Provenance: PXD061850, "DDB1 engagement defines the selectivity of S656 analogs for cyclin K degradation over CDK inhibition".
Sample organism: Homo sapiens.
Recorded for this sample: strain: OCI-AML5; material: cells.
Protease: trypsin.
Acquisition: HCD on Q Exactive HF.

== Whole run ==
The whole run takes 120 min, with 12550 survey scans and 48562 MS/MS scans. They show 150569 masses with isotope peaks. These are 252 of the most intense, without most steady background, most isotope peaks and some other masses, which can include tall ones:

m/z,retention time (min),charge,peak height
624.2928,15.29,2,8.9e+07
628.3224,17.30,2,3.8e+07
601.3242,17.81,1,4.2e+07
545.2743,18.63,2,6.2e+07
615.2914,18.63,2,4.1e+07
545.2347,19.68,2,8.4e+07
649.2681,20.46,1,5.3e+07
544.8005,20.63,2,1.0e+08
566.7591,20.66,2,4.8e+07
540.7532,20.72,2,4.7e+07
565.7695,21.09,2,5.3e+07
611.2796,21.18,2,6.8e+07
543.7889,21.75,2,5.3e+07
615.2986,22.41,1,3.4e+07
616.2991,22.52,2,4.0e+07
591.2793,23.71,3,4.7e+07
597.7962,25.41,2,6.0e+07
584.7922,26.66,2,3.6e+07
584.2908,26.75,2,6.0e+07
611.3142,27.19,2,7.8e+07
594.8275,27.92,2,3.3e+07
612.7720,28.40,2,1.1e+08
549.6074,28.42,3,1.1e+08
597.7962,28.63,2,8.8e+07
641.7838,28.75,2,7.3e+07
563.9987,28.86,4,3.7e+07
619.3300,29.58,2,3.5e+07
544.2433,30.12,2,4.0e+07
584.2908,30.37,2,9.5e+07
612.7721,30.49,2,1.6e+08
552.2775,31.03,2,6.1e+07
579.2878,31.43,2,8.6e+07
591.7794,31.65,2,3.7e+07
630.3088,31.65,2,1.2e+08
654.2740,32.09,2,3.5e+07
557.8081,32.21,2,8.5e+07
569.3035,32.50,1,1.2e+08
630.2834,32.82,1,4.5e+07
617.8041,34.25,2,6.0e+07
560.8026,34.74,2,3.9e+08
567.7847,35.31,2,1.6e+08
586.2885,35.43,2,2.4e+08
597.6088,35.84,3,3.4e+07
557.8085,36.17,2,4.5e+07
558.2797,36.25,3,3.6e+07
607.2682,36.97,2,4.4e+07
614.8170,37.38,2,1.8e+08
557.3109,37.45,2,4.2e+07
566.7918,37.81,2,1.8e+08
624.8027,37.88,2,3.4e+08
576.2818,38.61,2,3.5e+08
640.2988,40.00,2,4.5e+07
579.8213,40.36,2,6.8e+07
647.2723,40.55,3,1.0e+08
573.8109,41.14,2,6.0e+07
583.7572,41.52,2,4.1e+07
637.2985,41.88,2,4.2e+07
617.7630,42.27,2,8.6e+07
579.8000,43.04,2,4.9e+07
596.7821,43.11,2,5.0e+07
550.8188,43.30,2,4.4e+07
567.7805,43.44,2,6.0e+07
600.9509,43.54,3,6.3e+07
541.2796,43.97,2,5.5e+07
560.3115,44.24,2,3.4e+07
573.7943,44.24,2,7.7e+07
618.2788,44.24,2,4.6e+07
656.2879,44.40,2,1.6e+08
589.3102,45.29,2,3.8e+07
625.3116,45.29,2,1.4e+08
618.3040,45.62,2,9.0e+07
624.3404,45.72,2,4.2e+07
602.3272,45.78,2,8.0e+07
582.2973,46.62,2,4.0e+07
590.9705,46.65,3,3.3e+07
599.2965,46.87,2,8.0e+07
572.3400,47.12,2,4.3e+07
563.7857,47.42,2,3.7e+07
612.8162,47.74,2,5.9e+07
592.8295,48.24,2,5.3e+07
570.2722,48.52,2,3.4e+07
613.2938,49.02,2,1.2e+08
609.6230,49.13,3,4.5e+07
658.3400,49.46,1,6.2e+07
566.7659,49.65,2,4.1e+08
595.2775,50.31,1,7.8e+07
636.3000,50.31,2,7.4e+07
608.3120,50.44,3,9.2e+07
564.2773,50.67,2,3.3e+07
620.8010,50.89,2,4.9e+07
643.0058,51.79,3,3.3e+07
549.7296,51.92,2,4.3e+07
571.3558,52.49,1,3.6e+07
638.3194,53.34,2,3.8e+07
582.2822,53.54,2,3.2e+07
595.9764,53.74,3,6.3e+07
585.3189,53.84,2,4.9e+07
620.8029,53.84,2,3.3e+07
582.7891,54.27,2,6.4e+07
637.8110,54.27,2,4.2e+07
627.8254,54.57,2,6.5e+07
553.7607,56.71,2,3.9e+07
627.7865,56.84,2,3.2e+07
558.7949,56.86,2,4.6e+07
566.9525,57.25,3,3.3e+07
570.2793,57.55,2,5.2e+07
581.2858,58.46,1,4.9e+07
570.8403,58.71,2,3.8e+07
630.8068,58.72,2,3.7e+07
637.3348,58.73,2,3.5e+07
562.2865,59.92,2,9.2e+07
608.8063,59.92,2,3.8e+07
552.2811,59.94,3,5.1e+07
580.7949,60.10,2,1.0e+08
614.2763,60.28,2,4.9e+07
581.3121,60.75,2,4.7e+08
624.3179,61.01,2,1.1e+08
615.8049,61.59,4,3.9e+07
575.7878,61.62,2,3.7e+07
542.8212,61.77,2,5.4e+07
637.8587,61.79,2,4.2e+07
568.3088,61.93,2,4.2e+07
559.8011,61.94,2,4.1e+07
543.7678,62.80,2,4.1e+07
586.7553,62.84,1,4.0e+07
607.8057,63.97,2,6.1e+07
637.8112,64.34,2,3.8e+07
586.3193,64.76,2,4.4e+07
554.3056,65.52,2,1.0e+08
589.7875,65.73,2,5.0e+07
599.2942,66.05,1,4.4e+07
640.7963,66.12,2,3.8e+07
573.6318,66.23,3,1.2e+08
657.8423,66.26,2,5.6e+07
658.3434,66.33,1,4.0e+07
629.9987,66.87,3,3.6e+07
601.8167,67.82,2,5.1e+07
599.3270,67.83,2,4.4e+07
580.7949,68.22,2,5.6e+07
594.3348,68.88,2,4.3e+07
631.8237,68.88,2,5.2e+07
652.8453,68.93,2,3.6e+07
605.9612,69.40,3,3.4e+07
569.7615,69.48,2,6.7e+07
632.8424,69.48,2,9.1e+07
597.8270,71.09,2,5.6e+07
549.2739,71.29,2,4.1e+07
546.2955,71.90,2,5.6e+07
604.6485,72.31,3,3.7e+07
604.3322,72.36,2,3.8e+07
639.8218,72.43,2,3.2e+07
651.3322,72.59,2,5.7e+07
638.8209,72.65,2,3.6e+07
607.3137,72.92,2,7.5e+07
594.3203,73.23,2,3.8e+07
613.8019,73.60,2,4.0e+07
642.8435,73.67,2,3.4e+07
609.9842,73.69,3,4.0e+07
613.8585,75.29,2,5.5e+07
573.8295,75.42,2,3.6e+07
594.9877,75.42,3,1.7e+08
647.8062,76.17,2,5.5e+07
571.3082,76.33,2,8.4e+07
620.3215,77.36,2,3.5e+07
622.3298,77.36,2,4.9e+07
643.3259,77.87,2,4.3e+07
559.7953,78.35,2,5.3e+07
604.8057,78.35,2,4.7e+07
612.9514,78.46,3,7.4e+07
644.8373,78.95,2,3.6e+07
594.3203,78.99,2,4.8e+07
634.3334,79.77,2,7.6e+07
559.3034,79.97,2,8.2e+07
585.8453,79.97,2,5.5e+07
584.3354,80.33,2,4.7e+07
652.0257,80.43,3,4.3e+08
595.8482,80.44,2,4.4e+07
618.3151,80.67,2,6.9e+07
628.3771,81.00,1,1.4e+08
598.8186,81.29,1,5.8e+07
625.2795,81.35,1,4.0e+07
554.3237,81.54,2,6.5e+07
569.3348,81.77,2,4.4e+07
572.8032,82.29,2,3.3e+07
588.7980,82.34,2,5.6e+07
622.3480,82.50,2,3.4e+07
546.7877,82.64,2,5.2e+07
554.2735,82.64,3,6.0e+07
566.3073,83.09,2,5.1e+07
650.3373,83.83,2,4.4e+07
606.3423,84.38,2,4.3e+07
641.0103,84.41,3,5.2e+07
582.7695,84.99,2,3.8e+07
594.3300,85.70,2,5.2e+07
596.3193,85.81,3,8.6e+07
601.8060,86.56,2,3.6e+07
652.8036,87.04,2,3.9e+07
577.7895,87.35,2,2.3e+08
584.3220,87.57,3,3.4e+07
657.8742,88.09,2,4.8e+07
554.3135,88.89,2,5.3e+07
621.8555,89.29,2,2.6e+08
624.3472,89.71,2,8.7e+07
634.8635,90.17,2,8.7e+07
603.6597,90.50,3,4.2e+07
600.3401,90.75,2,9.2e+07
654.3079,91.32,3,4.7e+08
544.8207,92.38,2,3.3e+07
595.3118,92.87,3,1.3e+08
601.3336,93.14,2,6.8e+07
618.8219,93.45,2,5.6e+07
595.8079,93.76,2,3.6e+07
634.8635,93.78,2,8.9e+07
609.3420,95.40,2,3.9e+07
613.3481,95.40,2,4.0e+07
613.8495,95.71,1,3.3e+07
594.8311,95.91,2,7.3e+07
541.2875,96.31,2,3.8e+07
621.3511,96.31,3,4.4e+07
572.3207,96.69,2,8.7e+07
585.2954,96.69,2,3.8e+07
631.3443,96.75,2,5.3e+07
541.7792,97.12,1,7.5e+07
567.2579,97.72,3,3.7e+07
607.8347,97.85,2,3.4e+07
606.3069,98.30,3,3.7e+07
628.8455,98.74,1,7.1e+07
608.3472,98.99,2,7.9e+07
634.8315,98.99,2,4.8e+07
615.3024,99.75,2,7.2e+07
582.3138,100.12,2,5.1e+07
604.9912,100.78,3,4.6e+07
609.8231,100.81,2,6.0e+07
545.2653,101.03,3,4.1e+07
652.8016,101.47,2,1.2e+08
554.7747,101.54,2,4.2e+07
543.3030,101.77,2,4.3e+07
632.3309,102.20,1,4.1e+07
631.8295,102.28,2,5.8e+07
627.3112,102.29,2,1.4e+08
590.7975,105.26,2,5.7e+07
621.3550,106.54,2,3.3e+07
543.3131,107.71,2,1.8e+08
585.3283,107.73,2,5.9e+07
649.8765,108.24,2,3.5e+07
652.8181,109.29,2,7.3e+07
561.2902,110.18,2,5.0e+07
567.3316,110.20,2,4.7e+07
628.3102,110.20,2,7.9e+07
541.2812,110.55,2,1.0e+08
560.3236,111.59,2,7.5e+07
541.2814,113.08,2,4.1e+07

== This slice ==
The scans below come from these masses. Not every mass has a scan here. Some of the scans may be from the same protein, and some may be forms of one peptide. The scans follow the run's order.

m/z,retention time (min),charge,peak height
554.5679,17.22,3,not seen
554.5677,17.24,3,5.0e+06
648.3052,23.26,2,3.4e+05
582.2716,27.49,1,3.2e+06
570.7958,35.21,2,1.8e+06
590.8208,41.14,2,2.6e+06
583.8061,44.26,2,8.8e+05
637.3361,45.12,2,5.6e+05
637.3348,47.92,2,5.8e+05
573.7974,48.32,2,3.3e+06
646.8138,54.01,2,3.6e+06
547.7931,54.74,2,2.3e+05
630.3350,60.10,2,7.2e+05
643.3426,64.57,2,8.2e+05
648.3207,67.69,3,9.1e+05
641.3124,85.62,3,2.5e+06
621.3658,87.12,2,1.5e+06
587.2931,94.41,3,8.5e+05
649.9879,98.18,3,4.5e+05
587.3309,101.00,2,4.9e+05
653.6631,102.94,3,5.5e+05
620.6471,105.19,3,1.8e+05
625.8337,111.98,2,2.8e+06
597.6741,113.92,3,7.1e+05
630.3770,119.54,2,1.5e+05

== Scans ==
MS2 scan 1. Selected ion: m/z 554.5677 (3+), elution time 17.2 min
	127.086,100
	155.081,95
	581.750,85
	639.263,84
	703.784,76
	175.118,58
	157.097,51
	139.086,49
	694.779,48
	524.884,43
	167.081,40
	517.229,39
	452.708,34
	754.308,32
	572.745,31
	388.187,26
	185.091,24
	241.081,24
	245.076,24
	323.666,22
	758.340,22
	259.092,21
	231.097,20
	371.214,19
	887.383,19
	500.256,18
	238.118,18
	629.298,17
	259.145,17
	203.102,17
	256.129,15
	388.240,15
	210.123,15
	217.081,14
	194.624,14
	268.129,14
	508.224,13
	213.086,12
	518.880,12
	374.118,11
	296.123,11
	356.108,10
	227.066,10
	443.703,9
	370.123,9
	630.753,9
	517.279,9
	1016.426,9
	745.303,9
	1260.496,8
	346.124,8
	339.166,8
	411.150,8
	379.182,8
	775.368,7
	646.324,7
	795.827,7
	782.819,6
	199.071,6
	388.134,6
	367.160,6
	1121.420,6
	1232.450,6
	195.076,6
Proposed peptides:
- [Delta:H(2)C(2)]-AGTEDEEEEEEGRR | 0.90
Source protein: Proteasome assembly chaperone 1 (PSMG1, O95456)
Identified fragments: 175.118 is y1 | 388.240 is y3 | 194.624 is y3^2 | 517.279 is y4 | 259.145 is y4^2 | 646.324 is y5 | 323.666 is y5^2 | 775.368 is y6 | 388.187 is y6^2 | 452.708 is y7^2 | 517.229 is y8^2 | 581.750 is y9^2 | 639.263 is y10^2 | 703.784 is y11^2 | 754.308 is y12^2 | 782.819 is y13^2 | 155.081 is b2 | 256.129 is b3 | 371.214 is y3-NH3 | 500.256 is y4-NH3 | 629.298 is y5-NH3 | 758.340 is y6-NH3 | 379.182 is y6-H2O^2 | 887.383 is y7-NH3 | 443.703 is y7-H2O^2 | 1016.426 is y8-NH3 | 508.224 is y8-H2O^2 | 572.745 is y9-H2O^2 | 1260.496 is y10-NH3 | 630.753 is y10-NH3^2 | 694.779 is y11-H2O^2 | 745.303 is y12-H2O^2 | 238.118 is b3-H2O | 367.160 is b4-H2O | 127.086 is a2 | 203.102 is int(TE-CO) | 213.086 is int(TE-H2O) | 217.081 is int(ED-CO) | 227.066 is int(ED-H2O) | 231.097 is int(TE) | 241.081 is int(EE-H2O) | 245.076 is int(ED) | 259.092 is int(EE) | 346.124 is int(TED) | 356.108 is int(EDE-H2O) | 370.123 is int(EEE-H2O) | 374.118 is int(EDE) | 388.134 is int(EEE)

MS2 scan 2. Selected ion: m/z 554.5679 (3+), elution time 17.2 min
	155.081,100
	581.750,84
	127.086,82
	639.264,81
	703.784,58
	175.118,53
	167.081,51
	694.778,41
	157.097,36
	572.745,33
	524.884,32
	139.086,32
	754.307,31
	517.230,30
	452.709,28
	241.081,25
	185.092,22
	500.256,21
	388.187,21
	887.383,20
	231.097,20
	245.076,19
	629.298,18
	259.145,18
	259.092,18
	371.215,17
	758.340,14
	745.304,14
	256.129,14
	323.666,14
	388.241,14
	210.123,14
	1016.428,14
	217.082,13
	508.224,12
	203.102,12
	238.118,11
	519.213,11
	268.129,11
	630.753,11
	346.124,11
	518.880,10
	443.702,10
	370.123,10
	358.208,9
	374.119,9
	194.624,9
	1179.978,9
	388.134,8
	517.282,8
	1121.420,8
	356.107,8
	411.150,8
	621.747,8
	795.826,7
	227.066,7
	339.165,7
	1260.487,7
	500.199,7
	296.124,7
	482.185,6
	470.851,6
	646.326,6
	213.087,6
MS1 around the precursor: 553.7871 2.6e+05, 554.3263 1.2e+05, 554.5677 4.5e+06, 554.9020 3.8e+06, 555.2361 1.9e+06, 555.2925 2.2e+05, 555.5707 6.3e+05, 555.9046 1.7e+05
The same precursor as scan 1 and at about the same time. Recurring here: that scan's y5^2, y6^2, y7^2, y8^2, y9^2, y10^2, y11^2 and y12^2.
Proposed peptides:
- [Delta:H(2)C(2)]-AGTEDEEEEEEGRR | 0.90
Source protein: Proteasome assembly chaperone 1 (PSMG1, O95456)
Identified fragments: 175.118 is y1 | 388.241 is y3 | 194.624 is y3^2 | 517.282 is y4 | 259.145 is y4^2 | 646.326 is y5 | 323.666 is y5^2 | 388.187 is y6^2 | 452.709 is y7^2 | 517.230 is y8^2 | 581.750 is y9^2 | 639.264 is y10^2 | 703.784 is y11^2 | 754.307 is y12^2 | 155.081 is b2 | 256.129 is b3 | 500.199 is b5 | 371.215 is y3-NH3 | 500.256 is y4-NH3 | 629.298 is y5-NH3 | 758.340 is y6-NH3 | 887.383 is y7-NH3 | 443.702 is y7-H2O^2 | 1016.428 is y8-NH3 | 508.224 is y8-H2O^2 | 572.745 is y9-H2O^2 | 1260.487 is y10-NH3 | 630.753 is y10-NH3^2 | 694.778 is y11-H2O^2 | 745.304 is y12-H2O^2 | 238.118 is b3-H2O | 482.185 is b5-H2O | 127.086 is a2 | 203.102 is int(TE-CO) | 213.087 is int(TE-H2O) | 217.082 is int(ED-CO) | 227.066 is int(ED-H2O) | 231.097 is int(TE) | 241.081 is int(EE-H2O) | 245.076 is int(ED) | 259.092 is int(EE) | 346.124 is int(TED) | 356.107 is int(EDE-H2O) | 370.123 is int(EEE-H2O) | 374.119 is int(EDE) | 388.134 is int(EEE)

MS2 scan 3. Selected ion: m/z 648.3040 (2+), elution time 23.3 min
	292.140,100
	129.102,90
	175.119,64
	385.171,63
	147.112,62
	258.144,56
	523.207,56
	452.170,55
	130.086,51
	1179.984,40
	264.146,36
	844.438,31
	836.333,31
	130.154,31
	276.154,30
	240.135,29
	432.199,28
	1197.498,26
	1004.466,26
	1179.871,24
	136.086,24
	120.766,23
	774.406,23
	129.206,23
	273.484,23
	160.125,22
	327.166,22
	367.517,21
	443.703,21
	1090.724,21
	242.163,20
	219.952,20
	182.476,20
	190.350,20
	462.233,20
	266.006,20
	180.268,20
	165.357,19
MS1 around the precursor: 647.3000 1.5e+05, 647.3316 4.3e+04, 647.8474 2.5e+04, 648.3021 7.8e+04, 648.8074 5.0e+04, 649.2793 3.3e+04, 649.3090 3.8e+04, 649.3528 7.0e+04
Proposed peptides:
- [Delta:H(2)C(2)]-AGHC[Carbamidomethyl]APSEAIEK | 0.85
- another sequence or form | 0.15
Source protein: Serine/threonine-protein phosphatase 2A activator (PTPA, Q15257)
Identified fragments: 147.112 is y1 | 276.154 is y2 | 844.438 is y8 | 1004.466 is y9 | 292.140 is b3 | 452.170 is b4 | 523.207 is b5 | 836.333 is b8 | 129.102 is y1-H2O | 130.086 is y1-NH3 | 258.144 is y2-H2O | 264.146 is a3 | 385.171 is int(APSE)

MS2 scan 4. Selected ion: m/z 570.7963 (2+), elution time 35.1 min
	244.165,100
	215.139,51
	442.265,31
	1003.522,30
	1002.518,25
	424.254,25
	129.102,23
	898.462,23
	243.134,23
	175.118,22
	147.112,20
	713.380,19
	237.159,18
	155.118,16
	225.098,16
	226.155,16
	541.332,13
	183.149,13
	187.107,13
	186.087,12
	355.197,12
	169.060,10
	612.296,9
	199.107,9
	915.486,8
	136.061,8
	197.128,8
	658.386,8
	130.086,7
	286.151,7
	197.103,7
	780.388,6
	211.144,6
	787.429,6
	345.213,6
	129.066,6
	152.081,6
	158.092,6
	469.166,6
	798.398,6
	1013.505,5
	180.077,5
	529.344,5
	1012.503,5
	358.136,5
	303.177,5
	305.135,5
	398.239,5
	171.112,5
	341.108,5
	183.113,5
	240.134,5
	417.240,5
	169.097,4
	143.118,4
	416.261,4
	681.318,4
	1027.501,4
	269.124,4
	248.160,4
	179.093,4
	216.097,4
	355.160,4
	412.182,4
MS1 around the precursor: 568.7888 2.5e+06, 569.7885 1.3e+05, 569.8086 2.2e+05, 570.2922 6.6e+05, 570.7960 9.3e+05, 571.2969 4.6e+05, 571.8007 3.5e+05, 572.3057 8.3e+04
Proposed peptides:
- LEGQGDVPTPK | 0.99
Source protein: Protein SGT1 homolog (SUGT1, Q9Y2Z0)
Identified fragments: 147.112 is y1 | 244.165 is y2 | 345.213 is y3 | 442.265 is y4 | 541.332 is y5 | 713.380 is y7 | 898.462 is y9 | 1027.501 is y10 | 243.134 is b2 | 129.102 is y1-H2O | 130.086 is y1-NH3 | 226.155 is y2-H2O | 424.254 is y4-H2O | 681.318 is b7-H2O | 215.139 is a2 | 158.092 is int(GQ-CO) | 171.112 is int(PT-CO) | 186.087 is int(GQ) | 197.128 is int(VP) | 199.107 is int(PT) | 358.136 is int(GQGD)

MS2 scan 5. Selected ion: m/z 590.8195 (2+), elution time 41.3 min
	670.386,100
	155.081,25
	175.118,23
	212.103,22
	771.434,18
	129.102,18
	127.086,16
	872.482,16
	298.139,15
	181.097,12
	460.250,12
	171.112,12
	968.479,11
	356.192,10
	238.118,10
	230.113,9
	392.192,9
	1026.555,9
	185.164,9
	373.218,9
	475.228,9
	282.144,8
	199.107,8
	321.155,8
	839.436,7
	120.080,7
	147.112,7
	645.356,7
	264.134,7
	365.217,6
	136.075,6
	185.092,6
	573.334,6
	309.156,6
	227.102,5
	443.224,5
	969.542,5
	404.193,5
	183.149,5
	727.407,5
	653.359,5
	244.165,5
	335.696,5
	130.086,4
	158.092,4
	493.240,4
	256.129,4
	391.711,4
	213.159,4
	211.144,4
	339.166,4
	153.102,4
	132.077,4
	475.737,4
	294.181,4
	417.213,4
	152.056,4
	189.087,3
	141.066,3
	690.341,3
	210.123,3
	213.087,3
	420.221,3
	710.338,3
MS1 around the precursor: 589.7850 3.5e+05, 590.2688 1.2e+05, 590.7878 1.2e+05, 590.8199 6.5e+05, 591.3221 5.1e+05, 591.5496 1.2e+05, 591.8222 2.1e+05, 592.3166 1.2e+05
Proposed peptides:
- [Delta:H(2)C(2)]-AGGPTTPLSPTR | 0.90
Source protein: Lamin-B1 (LMNB1, P20700)
Identified fragments: 175.118 is y1 | 373.218 is y3 | 460.250 is y4 | 573.334 is y5 | 670.386 is y6 | 335.696 is y6^2 | 771.434 is y7 | 872.482 is y8 | 969.542 is y9 | 1026.555 is y10 | 155.081 is b2 | 212.103 is b3 | 309.156 is b4 | 158.092 is y1-NH3 | 356.192 is y3-NH3 | 443.224 is y4-NH3 | 653.359 is y6-NH3 | 392.192 is b5-H2O | 493.240 is b6-H2O | 127.086 is a2 | 171.112 is int(PT-CO) | 181.097 is int(PT-H2O) | 183.149 is int(PL-CO) | 185.092 is int(SP) | 199.107 is int(PT) | 211.144 is int(PL) | 238.118 is int(GPT-H2O) | 256.129 is int(GPT)

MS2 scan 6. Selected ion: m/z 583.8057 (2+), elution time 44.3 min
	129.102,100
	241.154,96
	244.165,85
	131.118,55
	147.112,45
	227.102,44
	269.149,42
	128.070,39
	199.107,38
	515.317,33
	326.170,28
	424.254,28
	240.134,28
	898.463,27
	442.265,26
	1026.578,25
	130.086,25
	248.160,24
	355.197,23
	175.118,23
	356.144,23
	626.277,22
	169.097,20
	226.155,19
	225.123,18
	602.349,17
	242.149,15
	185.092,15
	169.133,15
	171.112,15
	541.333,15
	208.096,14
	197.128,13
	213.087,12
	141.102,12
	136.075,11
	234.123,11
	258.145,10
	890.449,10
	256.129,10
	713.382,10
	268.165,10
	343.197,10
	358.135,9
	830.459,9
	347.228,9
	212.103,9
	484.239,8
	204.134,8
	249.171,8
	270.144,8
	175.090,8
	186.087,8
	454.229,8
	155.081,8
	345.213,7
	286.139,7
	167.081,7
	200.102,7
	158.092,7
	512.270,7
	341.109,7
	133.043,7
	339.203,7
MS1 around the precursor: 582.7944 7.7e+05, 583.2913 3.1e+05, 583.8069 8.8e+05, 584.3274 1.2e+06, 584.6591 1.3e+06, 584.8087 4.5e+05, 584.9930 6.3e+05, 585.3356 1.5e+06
Compared with scan 4, the neutral mass is about 26.02 Da heavier. Shared peaks include scan 4's y1, y2, y3, y4, y5, y7 and y9. Moved by the same mass: scan 4's b2 to 269.149.
Proposed peptides:
- [Delta:H(2)C(2)]-LEGQGDVPTPK | 0.90
Source protein: Protein SGT1 homolog (SUGT1, Q9Y2Z0)
Identified fragments: 147.112 is y1 | 244.165 is y2 | 345.213 is y3 | 442.265 is y4 | 541.333 is y5 | 713.382 is y7 | 898.463 is y9 | 269.149 is b2 | 326.170 is b3 | 454.229 is b4 | 626.277 is b6 | 129.102 is y1-H2O | 130.086 is y1-NH3 | 226.155 is y2-H2O | 424.254 is y4-H2O | 241.154 is a2 | 358.135 is int(GQGD)

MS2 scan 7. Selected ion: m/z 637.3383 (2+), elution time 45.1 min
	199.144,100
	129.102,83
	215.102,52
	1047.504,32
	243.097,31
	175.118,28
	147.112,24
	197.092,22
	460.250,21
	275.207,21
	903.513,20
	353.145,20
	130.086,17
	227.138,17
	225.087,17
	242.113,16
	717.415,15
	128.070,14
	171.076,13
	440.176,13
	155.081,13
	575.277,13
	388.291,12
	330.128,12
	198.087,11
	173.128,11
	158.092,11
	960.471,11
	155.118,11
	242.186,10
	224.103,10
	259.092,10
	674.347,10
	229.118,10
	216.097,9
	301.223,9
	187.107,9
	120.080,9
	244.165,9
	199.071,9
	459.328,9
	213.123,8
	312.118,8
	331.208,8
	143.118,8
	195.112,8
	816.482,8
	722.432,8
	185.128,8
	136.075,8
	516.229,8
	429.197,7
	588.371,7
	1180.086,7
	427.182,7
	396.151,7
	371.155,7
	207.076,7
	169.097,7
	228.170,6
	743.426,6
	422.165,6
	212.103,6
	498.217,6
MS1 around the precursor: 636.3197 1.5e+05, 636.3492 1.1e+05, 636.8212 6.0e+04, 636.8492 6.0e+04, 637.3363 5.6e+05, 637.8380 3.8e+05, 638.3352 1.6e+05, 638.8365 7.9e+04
Proposed peptides:
- [Delta:H(2)C(2)]-ESQSVEEALKK | 0.85
- another sequence or form | 0.15
Source protein: GMP synthase [glutamine-hydrolyzing] (GMPS, P49915)
Identified fragments: 147.112 is y1 | 275.207 is y2 | 388.291 is y3 | 459.328 is y4 | 588.371 is y5 | 717.415 is y6 | 816.482 is y7 | 903.513 is y8 | 243.097 is b2 | 371.155 is b3 | 129.102 is y1-H2O | 130.086 is y1-NH3 | 225.087 is b2-H2O | 353.145 is b3-H2O | 440.176 is b4-H2O | 128.070 is a1 | 215.102 is a2 | 312.118 is int(EEA-H2O) | 330.128 is int(EEA) | 429.197 is int(VEEA)

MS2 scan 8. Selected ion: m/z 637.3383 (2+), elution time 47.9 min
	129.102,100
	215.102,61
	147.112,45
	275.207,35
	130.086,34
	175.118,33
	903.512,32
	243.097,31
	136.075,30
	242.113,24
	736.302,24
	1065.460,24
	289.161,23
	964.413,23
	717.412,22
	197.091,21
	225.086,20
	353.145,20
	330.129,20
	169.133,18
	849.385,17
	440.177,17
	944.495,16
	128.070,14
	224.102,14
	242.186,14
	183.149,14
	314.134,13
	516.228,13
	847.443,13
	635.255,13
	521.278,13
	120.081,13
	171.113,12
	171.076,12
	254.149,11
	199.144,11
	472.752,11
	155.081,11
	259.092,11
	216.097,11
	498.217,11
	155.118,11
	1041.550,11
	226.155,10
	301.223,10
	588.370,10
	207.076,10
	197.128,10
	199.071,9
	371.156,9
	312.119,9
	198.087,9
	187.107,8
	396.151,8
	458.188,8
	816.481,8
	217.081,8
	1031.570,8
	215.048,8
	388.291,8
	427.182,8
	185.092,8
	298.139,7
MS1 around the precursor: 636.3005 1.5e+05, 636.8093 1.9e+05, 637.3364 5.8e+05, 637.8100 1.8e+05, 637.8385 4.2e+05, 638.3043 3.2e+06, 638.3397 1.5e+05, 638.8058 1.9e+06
The same precursor as scan 7, but 3 min later. Recurring here: scan 7's b3, y1, y2, y3, y5, y6, y7 and y8.
Proposed peptides:
- [Delta:H(2)C(2)]-ESQSVEEALKK | 0.80
- another sequence or form | 0.20
Source protein: GMP synthase [glutamine-hydrolyzing] (GMPS, P49915), if the peptide is right
Identified fragments: 147.112 is y1 | 275.207 is y2 | 388.291 is y3 | 588.370 is y5 | 717.412 is y6 | 816.481 is y7 | 903.512 is y8 | 1031.570 is y9 | 243.097 is b2 | 371.156 is b3 | 458.188 is b4 | 129.102 is y1-H2O | 130.086 is y1-NH3 | 225.086 is b2-H2O | 353.145 is b3-H2O | 440.177 is b4-H2O | 128.070 is a1 | 215.102 is a2 | 312.119 is int(EEA-H2O) | 330.129 is int(EEA)

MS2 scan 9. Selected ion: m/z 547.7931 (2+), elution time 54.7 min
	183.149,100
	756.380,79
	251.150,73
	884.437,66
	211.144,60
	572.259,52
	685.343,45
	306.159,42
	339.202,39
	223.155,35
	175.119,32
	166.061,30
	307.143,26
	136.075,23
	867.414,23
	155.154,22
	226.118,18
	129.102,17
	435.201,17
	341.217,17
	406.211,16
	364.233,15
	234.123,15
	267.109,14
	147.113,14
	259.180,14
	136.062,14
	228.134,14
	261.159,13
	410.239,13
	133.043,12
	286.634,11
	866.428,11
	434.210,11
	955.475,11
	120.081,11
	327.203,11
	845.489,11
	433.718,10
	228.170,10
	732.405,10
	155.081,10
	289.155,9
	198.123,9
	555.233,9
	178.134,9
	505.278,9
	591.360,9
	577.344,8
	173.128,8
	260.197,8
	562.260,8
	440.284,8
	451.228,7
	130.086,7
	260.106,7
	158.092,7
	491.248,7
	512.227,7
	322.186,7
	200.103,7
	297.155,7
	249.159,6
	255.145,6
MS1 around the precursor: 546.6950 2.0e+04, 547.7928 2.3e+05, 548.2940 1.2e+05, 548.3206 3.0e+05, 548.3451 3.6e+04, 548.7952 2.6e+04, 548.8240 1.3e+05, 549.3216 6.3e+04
Proposed peptides:
- [Delta:H(2)C(2)]-LAQALHEMR | 0.90
Source protein: Lamin-B1 (LMNB1, P20700)
Identified fragments: 175.119 is y1 | 306.159 is y2 | 435.201 is y3 | 572.259 is y4 | 286.634 is y4^2 | 685.343 is y5 | 756.380 is y6 | 884.437 is y7 | 955.475 is y8 | 211.144 is b2 | 339.202 is b3 | 410.239 is b4 | 158.092 is y1-NH3 | 555.233 is y4-NH3 | 866.428 is y7-H2O | 867.414 is y7-NH3 | 433.718 is y7-H2O^2 | 434.210 is y7-NH3^2 | 183.149 is a2 | 200.103 is int(AQ) | 223.155 is int(LH-CO) | 251.150 is int(LH) | 267.109 is int(HE) | 322.186 is int(ALH) | 451.228 is int(ALHE)

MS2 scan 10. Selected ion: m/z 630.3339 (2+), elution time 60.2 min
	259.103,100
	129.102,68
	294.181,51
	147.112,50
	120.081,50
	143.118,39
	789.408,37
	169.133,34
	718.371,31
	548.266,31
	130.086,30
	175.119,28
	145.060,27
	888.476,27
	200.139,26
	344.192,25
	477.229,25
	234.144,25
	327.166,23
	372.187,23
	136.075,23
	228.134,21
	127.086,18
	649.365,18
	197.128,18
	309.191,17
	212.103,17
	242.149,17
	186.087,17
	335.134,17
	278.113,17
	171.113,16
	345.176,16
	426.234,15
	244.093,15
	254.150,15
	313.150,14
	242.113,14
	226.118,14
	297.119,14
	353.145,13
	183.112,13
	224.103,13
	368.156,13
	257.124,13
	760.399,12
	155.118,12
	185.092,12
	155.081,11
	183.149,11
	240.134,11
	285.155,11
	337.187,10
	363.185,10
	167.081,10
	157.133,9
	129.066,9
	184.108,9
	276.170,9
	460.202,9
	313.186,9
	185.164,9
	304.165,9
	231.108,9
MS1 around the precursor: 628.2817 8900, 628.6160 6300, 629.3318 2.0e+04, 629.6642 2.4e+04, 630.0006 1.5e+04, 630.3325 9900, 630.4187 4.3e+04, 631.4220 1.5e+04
Proposed peptides:
- SGNIVAGIANESK | 0.99
Source protein: GMP synthase [glutamine-hydrolyzing] (GMPS, P49915)
Identified fragments: 147.112 is y1 | 234.144 is y2 | 363.185 is y3 | 477.229 is y4 | 548.266 is y5 | 718.371 is y7 | 789.408 is y8 | 888.476 is y9 | 145.060 is b2 | 259.103 is b3 | 372.187 is b4 | 129.102 is y1-H2O | 130.086 is y1-NH3 | 345.176 is y3-H2O | 460.202 is y4-NH3 | 231.108 is a3 | 344.192 is a4 | 228.134 is int(VAG) | 242.149 is int(AGI) | 285.155 is int(GNI) | 313.186 is int(AGIA)

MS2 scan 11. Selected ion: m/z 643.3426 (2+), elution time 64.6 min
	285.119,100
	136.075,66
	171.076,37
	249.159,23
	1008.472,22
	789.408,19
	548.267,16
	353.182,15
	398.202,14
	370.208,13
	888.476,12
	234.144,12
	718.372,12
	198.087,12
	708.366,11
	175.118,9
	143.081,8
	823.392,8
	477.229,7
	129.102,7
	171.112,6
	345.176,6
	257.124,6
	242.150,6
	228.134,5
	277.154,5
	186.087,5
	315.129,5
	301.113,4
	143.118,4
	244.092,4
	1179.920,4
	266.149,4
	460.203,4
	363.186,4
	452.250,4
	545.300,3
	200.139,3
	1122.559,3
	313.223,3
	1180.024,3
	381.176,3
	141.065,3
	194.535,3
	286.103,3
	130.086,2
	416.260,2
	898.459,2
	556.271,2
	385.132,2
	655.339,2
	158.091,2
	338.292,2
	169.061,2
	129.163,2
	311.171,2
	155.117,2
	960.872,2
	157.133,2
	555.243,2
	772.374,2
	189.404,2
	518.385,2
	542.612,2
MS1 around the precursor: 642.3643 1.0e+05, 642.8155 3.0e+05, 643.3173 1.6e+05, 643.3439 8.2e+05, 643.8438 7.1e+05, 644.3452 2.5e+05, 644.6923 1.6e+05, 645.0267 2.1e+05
Relative to scan 10, this peptide measures about 26.02 Da heavier. Recurring here: that scan's y2, y3, y4, y5, y7, y8 and y9. Moved by the same mass: that scan's b2 to 171.076, b3 to 285.119, b4 to 398.202.
Proposed peptides:
- [Delta:H(2)C(2)]-SGNIVAGIANESK | 0.85
- another sequence or form | 0.15
Source protein: GMP synthase [glutamine-hydrolyzing] (GMPS, P49915)
Identified fragments: 234.144 is y2 | 363.186 is y3 | 477.229 is y4 | 548.267 is y5 | 718.372 is y7 | 789.408 is y8 | 888.476 is y9 | 171.076 is b2 | 285.119 is b3 | 398.202 is b4 | 129.102 is y1-H2O | 130.086 is y1-NH3 | 345.176 is y3-H2O | 460.203 is y4-NH3 | 772.374 is y8-NH3 | 381.176 is b4-NH3 | 143.081 is a2 | 257.124 is a3 | 370.208 is a4 | 143.118 is int(VA-CO) | 158.091 is int(AN-CO) | 171.112 is int(VA) | 186.087 is int(AN) | 200.139 is int(NI-CO) | 228.134 is int(NI) | 242.150 is int(AGI) | 244.092 is int(NE) | 315.129 is int(ANE)

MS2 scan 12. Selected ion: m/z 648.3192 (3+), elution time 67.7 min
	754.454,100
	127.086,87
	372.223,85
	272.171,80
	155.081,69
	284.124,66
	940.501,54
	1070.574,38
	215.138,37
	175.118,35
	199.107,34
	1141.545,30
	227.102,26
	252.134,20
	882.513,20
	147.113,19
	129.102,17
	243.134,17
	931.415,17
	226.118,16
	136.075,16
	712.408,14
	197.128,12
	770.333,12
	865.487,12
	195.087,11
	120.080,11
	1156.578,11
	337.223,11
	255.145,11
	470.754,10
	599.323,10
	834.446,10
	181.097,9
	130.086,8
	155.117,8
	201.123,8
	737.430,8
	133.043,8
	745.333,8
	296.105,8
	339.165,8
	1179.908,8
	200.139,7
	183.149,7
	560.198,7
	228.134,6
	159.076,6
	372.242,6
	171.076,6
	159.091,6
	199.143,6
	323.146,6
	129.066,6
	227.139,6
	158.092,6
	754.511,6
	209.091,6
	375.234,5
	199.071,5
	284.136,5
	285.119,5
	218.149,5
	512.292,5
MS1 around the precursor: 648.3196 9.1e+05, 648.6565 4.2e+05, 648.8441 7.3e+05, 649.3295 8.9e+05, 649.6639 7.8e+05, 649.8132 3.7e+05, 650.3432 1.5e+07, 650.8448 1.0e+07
Proposed peptides:
- EIIGGTSESEPMLSHTVR | 0.90
Source protein: ORC ubiquitin ligase 1 (OBI1, Q5W0B1)
Identified fragments: 175.118 is y1 | 375.234 is y3 | 512.292 is y4 | 599.323 is y5 | 712.408 is y6 | 940.501 is y8 | 470.754 is y8^2 | 1156.578 is y10 | 243.134 is b2 | 158.092 is y1-NH3 | 215.138 is a2

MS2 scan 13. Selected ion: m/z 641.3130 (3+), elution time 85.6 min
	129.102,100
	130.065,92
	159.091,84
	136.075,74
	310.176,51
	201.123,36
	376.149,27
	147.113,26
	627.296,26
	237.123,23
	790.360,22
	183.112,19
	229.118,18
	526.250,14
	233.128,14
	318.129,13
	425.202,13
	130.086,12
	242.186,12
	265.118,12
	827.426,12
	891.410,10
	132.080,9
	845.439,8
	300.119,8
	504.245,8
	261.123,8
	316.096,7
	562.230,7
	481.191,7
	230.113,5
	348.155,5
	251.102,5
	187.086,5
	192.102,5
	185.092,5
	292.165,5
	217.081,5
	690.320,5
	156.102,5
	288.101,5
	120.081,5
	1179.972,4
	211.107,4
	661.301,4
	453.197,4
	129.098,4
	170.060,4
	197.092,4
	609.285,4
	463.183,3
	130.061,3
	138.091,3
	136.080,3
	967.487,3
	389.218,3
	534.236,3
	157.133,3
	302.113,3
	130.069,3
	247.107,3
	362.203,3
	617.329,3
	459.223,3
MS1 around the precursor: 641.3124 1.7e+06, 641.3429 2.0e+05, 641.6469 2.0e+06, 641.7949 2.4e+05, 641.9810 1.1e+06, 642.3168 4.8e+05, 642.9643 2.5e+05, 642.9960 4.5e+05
Proposed peptides:
- EVIKPYDWTYTTDYK | 0.99
Source protein: TIP41-like protein (TIPRL, O75663)
Identified fragments: 147.113 is y1 | 310.176 is y2 | 425.202 is y3 | 526.250 is y4 | 627.296 is y5 | 790.360 is y6 | 891.410 is y7 | 229.118 is b2 | 845.439 is b7 | 129.102 is y1-H2O | 130.086 is y1-NH3 | 292.165 is y2-H2O | 609.285 is y5-H2O | 211.107 is b2-H2O | 827.426 is b7-H2O | 201.123 is a2 | 217.081 is int(TD) | 233.128 is int(PY-CO) | 237.123 is int(TY-CO) | 242.186 is int(IK) | 247.107 is int(TY-H2O) | 261.123 is int(PY) | 265.118 is int(TY) | 300.119 is int(TTD-H2O) | 302.113 is int(DW) | 318.129 is int(TTD) | 376.149 is int(PYD) | 389.218 is int(KPY) | 481.191 is int(YTTD) | 504.245 is int(KPYD) | 562.230 is int(PYDW) | 136.075 is imm(Y) | 159.091 is imm(W)

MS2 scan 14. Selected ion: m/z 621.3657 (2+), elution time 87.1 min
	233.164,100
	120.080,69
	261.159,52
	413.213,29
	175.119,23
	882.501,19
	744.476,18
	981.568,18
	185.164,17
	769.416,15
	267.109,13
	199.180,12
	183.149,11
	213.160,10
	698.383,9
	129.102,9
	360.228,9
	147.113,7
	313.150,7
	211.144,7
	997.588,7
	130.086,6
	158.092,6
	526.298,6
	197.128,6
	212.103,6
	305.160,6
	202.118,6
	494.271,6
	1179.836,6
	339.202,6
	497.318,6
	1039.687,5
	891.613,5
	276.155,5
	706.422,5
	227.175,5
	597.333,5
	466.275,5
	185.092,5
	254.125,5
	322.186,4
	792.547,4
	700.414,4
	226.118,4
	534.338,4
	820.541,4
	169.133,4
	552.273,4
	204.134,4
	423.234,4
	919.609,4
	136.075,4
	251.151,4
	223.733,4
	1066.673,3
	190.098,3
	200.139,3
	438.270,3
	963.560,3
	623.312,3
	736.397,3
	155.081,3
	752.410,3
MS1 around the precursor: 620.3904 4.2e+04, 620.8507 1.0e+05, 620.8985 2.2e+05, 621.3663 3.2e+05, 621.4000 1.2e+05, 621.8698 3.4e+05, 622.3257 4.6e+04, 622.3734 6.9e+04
Proposed peptides:
- FIVLATALHEK | 0.99
Source protein: Rho guanine nucleotide exchange factor 10 (ARHGEF10, O15013)
Identified fragments: 147.113 is y1 | 276.155 is y2 | 413.213 is y3 | 526.298 is y4 | 597.333 is y5 | 698.383 is y6 | 769.416 is y7 | 882.501 is y8 | 981.568 is y9 | 261.159 is b2 | 360.228 is b3 | 129.102 is y1-H2O | 130.086 is y1-NH3 | 963.560 is y9-H2O | 233.164 is a2 | 185.164 is int(IV-CO) | 213.160 is int(IV) | 251.151 is int(LH) | 267.109 is int(HE) | 423.234 is int(TALH) | 120.080 is imm(F)
Probable co-eluting peptide: LINRPIIVFR/2 at m/z 620.90, with 175.119 is y1 | 227.175 is b2 | 322.186 is y2 | 497.318 is b4 | 534.338 is y4 | 744.476 is y6 | 820.541 is b7 | 919.609 is b8 | 1066.673 is b9

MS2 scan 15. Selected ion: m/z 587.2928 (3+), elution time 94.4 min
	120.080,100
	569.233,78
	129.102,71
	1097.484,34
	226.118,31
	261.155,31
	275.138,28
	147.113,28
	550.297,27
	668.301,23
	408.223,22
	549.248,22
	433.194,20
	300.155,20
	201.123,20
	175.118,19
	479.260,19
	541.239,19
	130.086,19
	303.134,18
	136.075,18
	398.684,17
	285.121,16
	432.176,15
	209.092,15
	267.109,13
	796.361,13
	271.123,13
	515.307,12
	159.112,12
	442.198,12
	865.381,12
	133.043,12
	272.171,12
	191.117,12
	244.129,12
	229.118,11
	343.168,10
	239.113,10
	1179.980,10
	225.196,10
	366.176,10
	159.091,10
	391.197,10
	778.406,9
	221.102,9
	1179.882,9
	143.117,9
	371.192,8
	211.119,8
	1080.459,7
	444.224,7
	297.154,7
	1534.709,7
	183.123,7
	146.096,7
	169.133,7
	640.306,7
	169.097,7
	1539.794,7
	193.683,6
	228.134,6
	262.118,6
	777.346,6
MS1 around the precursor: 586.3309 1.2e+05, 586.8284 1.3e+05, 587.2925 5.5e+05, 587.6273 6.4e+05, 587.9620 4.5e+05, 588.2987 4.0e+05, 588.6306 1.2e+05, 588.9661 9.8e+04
Proposed peptides:
- [Delta:H(2)C(2)]-FEEHVQSVDIAAFNK | 0.90
Source protein: Elongation factor 1-delta (EEF1D, P29692)
Identified fragments: 147.113 is y1 | 261.155 is y2 | 408.223 is y3 | 479.260 is y4 | 550.297 is y5 | 778.406 is y7 | 303.134 is b2 | 432.176 is b3 | 569.233 is b4 | 285.121 is b4^2 | 668.301 is b5 | 796.361 is b6 | 398.684 is b6^2 | 442.198 is b7^2 | 1097.484 is b9 | 549.248 is b9^2 | 129.102 is y1-H2O | 130.086 is y1-NH3 | 244.129 is y2-NH3 | 391.197 is y3-NH3 | 865.381 is b7-H2O | 433.194 is b7-H2O^2 | 1080.459 is b9-NH3 | 146.096 is a1 | 275.138 is a2 | 541.239 is a4 | 640.306 is a5 | 201.123 is int(DI-CO) | 228.134 is int(VQ) | 229.118 is int(DI) | 239.113 is int(EH-CO) | 262.118 is int(FN) | 267.109 is int(EH) | 300.155 is int(DIA) | 366.176 is int(EHV) | 371.192 is int(DIAA) | 120.080 is imm(F)

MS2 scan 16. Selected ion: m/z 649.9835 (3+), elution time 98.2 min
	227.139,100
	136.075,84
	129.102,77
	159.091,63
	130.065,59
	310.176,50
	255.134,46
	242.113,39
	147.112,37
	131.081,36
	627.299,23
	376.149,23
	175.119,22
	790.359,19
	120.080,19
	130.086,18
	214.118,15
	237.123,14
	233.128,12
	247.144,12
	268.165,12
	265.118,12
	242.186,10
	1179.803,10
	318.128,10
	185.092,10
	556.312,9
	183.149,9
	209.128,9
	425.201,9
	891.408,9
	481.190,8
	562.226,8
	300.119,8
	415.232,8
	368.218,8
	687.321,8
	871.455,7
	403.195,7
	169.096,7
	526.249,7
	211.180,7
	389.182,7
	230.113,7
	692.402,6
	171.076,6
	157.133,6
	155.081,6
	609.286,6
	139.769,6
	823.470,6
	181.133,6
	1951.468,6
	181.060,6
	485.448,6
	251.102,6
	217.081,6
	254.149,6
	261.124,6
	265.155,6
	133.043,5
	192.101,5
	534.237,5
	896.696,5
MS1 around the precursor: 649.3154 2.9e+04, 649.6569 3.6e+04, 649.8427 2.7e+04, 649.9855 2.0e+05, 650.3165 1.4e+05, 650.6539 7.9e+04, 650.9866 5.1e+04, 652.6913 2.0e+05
Relative to scan 13, the neutral mass is about 26.01 Da heavier. The peaks in common include that scan's y1, y2, y3, y4, y5, y6 and y7. Shifted by that mass: that scan's b2 to 255.134, b7 to 871.455.
Proposed peptides:
- [Delta:H(2)C(2)]-EVIKPYDWTYTTDYK | 0.85
- another sequence or form | 0.15
Source protein: TIP41-like protein (TIPRL, O75663)
Identified fragments: 147.112 is y1 | 310.176 is y2 | 425.201 is y3 | 526.249 is y4 | 627.299 is y5 | 790.359 is y6 | 891.408 is y7 | 255.134 is b2 | 368.218 is b3 | 871.455 is b7 | 129.102 is y1-H2O | 130.086 is y1-NH3 | 609.286 is y5-H2O | 237.123 is b2-H2O | 227.139 is a2 | 217.081 is int(TD) | 233.128 is int(PY-CO) | 242.186 is int(IK) | 261.124 is int(PY) | 265.118 is int(TY) | 300.119 is int(TTD-H2O) | 318.128 is int(TTD) | 376.149 is int(PYD) | 481.190 is int(YTTD) | 562.226 is int(PYDW) | 136.075 is imm(Y) | 159.091 is imm(W)

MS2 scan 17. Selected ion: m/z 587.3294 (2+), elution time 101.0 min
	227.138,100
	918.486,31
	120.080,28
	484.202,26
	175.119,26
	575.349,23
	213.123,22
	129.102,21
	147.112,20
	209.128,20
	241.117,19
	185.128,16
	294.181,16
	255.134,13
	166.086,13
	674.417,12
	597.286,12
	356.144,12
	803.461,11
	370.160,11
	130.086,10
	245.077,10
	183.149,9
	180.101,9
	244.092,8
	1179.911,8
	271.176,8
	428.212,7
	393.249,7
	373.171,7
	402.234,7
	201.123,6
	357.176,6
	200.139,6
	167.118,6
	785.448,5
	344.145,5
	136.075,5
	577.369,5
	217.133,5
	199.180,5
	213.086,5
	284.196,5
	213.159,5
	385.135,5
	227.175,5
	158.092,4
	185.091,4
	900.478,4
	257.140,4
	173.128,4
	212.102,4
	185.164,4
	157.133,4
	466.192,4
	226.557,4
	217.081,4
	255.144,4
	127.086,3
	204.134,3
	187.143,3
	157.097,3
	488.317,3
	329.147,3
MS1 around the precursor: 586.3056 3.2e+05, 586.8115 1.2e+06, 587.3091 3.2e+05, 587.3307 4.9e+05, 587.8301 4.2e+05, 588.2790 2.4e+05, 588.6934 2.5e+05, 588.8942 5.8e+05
Proposed peptides:
- [Delta:H(2)C(2)]-VDDQIAIVFK | 0.90
Source protein: Serine/threonine-protein phosphatase 2A activator (PTPA, Q15257)
Identified fragments: 147.112 is y1 | 294.181 is y2 | 393.249 is y3 | 577.369 is y5 | 241.117 is b2 | 356.144 is b3 | 484.202 is b4 | 597.286 is b5 | 129.102 is y1-H2O | 130.086 is y1-NH3 | 466.192 is b4-H2O | 213.123 is a2 | 284.196 is int(AIV) | 357.176 is int(DQI) | 428.212 is int(DQIA) | 120.080 is imm(F)

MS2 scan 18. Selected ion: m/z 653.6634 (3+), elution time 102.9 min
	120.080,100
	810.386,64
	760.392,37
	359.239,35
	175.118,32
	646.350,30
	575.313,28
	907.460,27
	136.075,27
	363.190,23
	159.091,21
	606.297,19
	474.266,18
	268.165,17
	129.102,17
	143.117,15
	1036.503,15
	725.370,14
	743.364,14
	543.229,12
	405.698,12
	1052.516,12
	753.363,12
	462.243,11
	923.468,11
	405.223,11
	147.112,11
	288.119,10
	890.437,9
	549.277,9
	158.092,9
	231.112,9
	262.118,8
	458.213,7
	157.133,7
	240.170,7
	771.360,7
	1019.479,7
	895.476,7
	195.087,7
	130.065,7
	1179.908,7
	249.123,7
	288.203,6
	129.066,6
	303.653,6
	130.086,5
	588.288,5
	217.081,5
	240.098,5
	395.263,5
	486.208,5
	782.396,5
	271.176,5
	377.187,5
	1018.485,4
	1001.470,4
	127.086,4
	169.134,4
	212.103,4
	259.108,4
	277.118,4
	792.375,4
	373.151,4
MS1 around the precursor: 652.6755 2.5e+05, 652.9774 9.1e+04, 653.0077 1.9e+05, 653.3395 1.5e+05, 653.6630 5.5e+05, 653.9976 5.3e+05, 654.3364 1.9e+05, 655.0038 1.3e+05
Proposed peptides:
- [Delta:H(2)C(2)]-IQHGSGFGIEFNATDALR | 0.90
Source protein: TIP41-like protein (TIPRL, O75663)
Identified fragments: 175.118 is y1 | 288.203 is y2 | 359.239 is y3 | 474.266 is y4 | 575.313 is y5 | 646.350 is y6 | 760.392 is y7 | 907.460 is y8 | 1036.503 is y9 | 268.165 is b2 | 405.223 is b3 | 462.243 is b4 | 549.277 is b5 | 606.297 is b6 | 303.653 is b6^2 | 753.363 is b7 | 377.187 is b7^2 | 810.386 is b8 | 405.698 is b8^2 | 923.468 is b9 | 1052.516 is b10 | 743.364 is b14^2 | 158.092 is y1-NH3 | 271.176 is y2-NH3 | 890.437 is y8-NH3 | 1018.485 is y9-H2O | 1019.479 is y9-NH3 | 588.288 is b6-H2O | 792.375 is b8-H2O | 240.170 is a2 | 725.370 is a7 | 782.396 is a8 | 895.476 is a9 | 195.087 is int(HG) | 217.081 is int(TD) | 249.123 is int(EF-CO) | 259.108 is int(EF-H2O) | 262.118 is int(FN) | 277.118 is int(EF) | 288.119 is int(ATD) | 120.080 is imm(F)

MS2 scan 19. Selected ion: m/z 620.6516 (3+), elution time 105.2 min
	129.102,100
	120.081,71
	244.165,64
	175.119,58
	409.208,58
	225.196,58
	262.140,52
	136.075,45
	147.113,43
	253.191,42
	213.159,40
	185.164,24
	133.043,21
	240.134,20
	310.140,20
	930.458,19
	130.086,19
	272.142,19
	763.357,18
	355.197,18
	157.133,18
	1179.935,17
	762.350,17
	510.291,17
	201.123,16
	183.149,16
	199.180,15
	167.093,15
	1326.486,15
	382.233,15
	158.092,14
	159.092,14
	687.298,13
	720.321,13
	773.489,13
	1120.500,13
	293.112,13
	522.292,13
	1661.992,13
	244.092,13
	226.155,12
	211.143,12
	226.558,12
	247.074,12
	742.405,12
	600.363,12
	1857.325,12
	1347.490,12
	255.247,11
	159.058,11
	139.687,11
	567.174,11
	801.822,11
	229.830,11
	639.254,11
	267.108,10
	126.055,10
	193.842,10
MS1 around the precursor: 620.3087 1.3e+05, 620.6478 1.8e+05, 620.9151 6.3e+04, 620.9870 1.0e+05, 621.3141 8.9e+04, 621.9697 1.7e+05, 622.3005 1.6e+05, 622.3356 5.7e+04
Proposed peptides:
- [Delta:H(2)C(2)]-ILEQYEKPLSEMEPK | 0.90
Source protein: Rho guanine nucleotide exchange factor 10 (ARHGEF10, O15013)
Identified fragments: 147.113 is y1 | 244.165 is y2 | 720.321 is y6 | 930.458 is y8 | 253.191 is b2 | 382.233 is b3 | 510.291 is b4 | 129.102 is y1-H2O | 130.086 is y1-NH3 | 226.155 is y2-H2O | 355.197 is y3-H2O | 225.196 is a2 | 687.298 is int(PLSEME) | 136.075 is imm(Y)

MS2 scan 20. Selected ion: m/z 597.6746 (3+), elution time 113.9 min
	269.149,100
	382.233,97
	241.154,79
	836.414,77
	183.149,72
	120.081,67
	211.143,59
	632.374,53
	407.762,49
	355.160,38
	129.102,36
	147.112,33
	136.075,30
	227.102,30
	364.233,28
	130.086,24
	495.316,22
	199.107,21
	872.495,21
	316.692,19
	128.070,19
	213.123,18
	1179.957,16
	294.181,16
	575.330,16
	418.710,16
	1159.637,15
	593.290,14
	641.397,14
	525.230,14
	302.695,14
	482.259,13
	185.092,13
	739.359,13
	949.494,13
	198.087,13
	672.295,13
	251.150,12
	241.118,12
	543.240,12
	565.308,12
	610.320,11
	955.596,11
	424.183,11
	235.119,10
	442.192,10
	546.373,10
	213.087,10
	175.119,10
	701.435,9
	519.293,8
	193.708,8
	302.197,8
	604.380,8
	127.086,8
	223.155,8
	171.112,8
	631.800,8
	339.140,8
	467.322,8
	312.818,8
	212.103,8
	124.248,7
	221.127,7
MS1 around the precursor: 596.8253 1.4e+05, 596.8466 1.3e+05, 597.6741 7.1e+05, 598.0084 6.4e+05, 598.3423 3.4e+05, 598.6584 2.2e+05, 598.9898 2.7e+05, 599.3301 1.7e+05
Proposed peptides:
- [Delta:H(2)C(2)]-LELLHPIIPEQSTFK | 0.90
Source protein: Protein SGT1 homolog (SUGT1, Q9Y2Z0)
Identified fragments: 147.112 is y1 | 294.181 is y2 | 482.259 is y4 | 610.320 is y5 | 739.359 is y6 | 836.414 is y7 | 418.710 is y7^2 | 949.494 is y8 | 1159.637 is y10 | 269.149 is b2 | 382.233 is b3 | 495.316 is b4 | 632.374 is b5 | 316.692 is b5^2 | 955.596 is b8 | 129.102 is y1-H2O | 130.086 is y1-NH3 | 593.290 is y5-NH3 | 241.154 is a2 | 467.322 is a4 | 604.380 is a5 | 183.149 is int(PI-CO) | 199.107 is int(PE-CO) | 211.143 is int(PI) | 223.155 is int(LH-CO) | 227.102 is int(PE) | 235.119 is int(HP) | 251.150 is int(LH) | 355.160 is int(PEQ) | 364.233 is int(LLH) | 442.192 is int(PEQS) | 543.240 is int(PEQST) | 120.081 is imm(F)

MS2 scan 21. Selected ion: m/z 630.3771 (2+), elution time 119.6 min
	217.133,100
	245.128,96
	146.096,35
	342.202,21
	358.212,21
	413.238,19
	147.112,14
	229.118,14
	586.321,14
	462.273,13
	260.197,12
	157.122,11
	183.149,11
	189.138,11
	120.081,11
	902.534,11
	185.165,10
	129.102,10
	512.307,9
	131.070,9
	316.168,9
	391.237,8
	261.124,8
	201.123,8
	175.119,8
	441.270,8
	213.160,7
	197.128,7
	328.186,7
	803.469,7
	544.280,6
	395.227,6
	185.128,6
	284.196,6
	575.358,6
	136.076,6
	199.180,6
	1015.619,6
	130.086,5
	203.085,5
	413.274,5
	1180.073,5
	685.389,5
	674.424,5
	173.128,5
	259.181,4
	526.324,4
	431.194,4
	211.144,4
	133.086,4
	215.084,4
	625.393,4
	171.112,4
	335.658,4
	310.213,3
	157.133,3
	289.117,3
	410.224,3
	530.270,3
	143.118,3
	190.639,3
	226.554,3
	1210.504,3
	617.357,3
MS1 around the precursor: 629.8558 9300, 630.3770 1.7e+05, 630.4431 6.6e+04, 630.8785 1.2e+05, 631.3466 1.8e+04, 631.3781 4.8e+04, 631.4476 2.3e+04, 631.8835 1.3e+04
Proposed peptides:
- [Delta:H(2)C(2)]-FALVEVIAMIK | 0.85
- another sequence or form | 0.15
Source protein: Cytoplasmic FMR1-interacting protein 1 (CYFIP1, Q7L576)
Identified fragments: 147.112 is y1 | 260.197 is y2 | 391.237 is y3 | 462.273 is y4 | 575.358 is y5 | 674.424 is y6 | 803.469 is y7 | 902.534 is y8 | 1015.619 is y9 | 245.128 is b2 | 358.212 is b3 | 586.321 is b5 | 685.389 is b6 | 129.102 is y1-H2O | 130.086 is y1-NH3 | 146.096 is a1 | 217.133 is a2 | 157.133 is int(AL-CO) | 185.128 is int(AL) | 185.165 is int(LV-CO) | 201.123 is int(VE-CO) | 203.085 is int(AM) | 213.160 is int(LV) | 229.118 is int(VE) | 284.196 is int(ALV) | 316.168 is int(IAM) | 328.186 is int(VEV) | 342.202 is int(LVE) | 413.238 is int(ALVE) | 441.270 is int(LVEV) | 120.081 is imm(F)

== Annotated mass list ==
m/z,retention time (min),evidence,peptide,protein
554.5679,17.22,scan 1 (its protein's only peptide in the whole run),[Delta:H(2)C(2)]-AGTEDEEEEEEGRR,PSMG1 (rests on one peptide)
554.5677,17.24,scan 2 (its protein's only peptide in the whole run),[Delta:H(2)C(2)]-AGTEDEEEEEEGRR,PSMG1 (rests on one peptide)
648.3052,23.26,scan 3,[Delta:H(2)C(2)]-AGHC[Carbamidomethyl]APSEAIEK,PTPA
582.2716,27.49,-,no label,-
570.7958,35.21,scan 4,LEGQGDVPTPK,SUGT1
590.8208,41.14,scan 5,[Delta:H(2)C(2)]-AGGPTTPLSPTR,LMNB1
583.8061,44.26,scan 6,[Delta:H(2)C(2)]-LEGQGDVPTPK,SUGT1
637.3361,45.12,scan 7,[Delta:H(2)C(2)]-ESQSVEEALKK,GMPS
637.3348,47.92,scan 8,[Delta:H(2)C(2)]-ESQSVEEALKK (uncertain),"GMPS, if the peptide is right"
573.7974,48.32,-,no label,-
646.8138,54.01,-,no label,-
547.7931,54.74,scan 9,[Delta:H(2)C(2)]-LAQALHEMR,LMNB1
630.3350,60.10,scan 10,SGNIVAGIANESK,GMPS
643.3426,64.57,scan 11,[Delta:H(2)C(2)]-SGNIVAGIANESK,GMPS
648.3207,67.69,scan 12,EIIGGTSESEPMLSHTVR,OBI1
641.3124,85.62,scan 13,EVIKPYDWTYTTDYK,TIPRL
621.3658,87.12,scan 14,FIVLATALHEK,ARHGEF10
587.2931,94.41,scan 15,[Delta:H(2)C(2)]-FEEHVQSVDIAAFNK,EEF1D
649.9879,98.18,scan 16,[Delta:H(2)C(2)]-EVIKPYDWTYTTDYK,TIPRL
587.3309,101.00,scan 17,[Delta:H(2)C(2)]-VDDQIAIVFK,PTPA
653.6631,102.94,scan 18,[Delta:H(2)C(2)]-IQHGSGFGIEFNATDALR,TIPRL
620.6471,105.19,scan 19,[Delta:H(2)C(2)]-ILEQYEKPLSEMEPK,ARHGEF10
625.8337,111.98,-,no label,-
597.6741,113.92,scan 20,[Delta:H(2)C(2)]-LELLHPIIPEQSTFK,SUGT1
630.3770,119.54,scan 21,[Delta:H(2)C(2)]-FALVEVIAMIK,CYFIP1

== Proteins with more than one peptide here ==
- Scans 3 and 17: 2 peptides of Serine/threonine-protein phosphatase 2A activator (PTPA, Q15257). These scans cover residues 100-111 and 209-218 of its 358 residues.
- Scans 4, 6 and 20: 2 peptides of Protein SGT1 homolog (SUGT1, Q9Y2Z0). These scans cover residues 222-236 and 257-267 of its 365 residues.
- Scans 5 and 9: 2 peptides of Lamin-B1 (LMNB1, P20700). These scans cover residues 15-26 and 242-250 of its 586 residues.
- Scans 7, 10 and 11: 2 peptides of GMP synthase [glutamine-hydrolyzing] (GMPS, P49915). These scans cover residues 170-182 and 279-289 of its 693 residues. Scan 8 may belong here too.
- Scans 13, 16 and 18: 2 peptides of TIP41-like protein (TIPRL, O75663). These scans cover residues 57-74 and 103-117 of its 272 residues.
- Scans 14 and 19: 2 peptides of Rho guanine nucleotide exchange factor 10 (ARHGEF10, O15013). These scans cover residues 443-457 and 1214-1224 of its 1369 residues.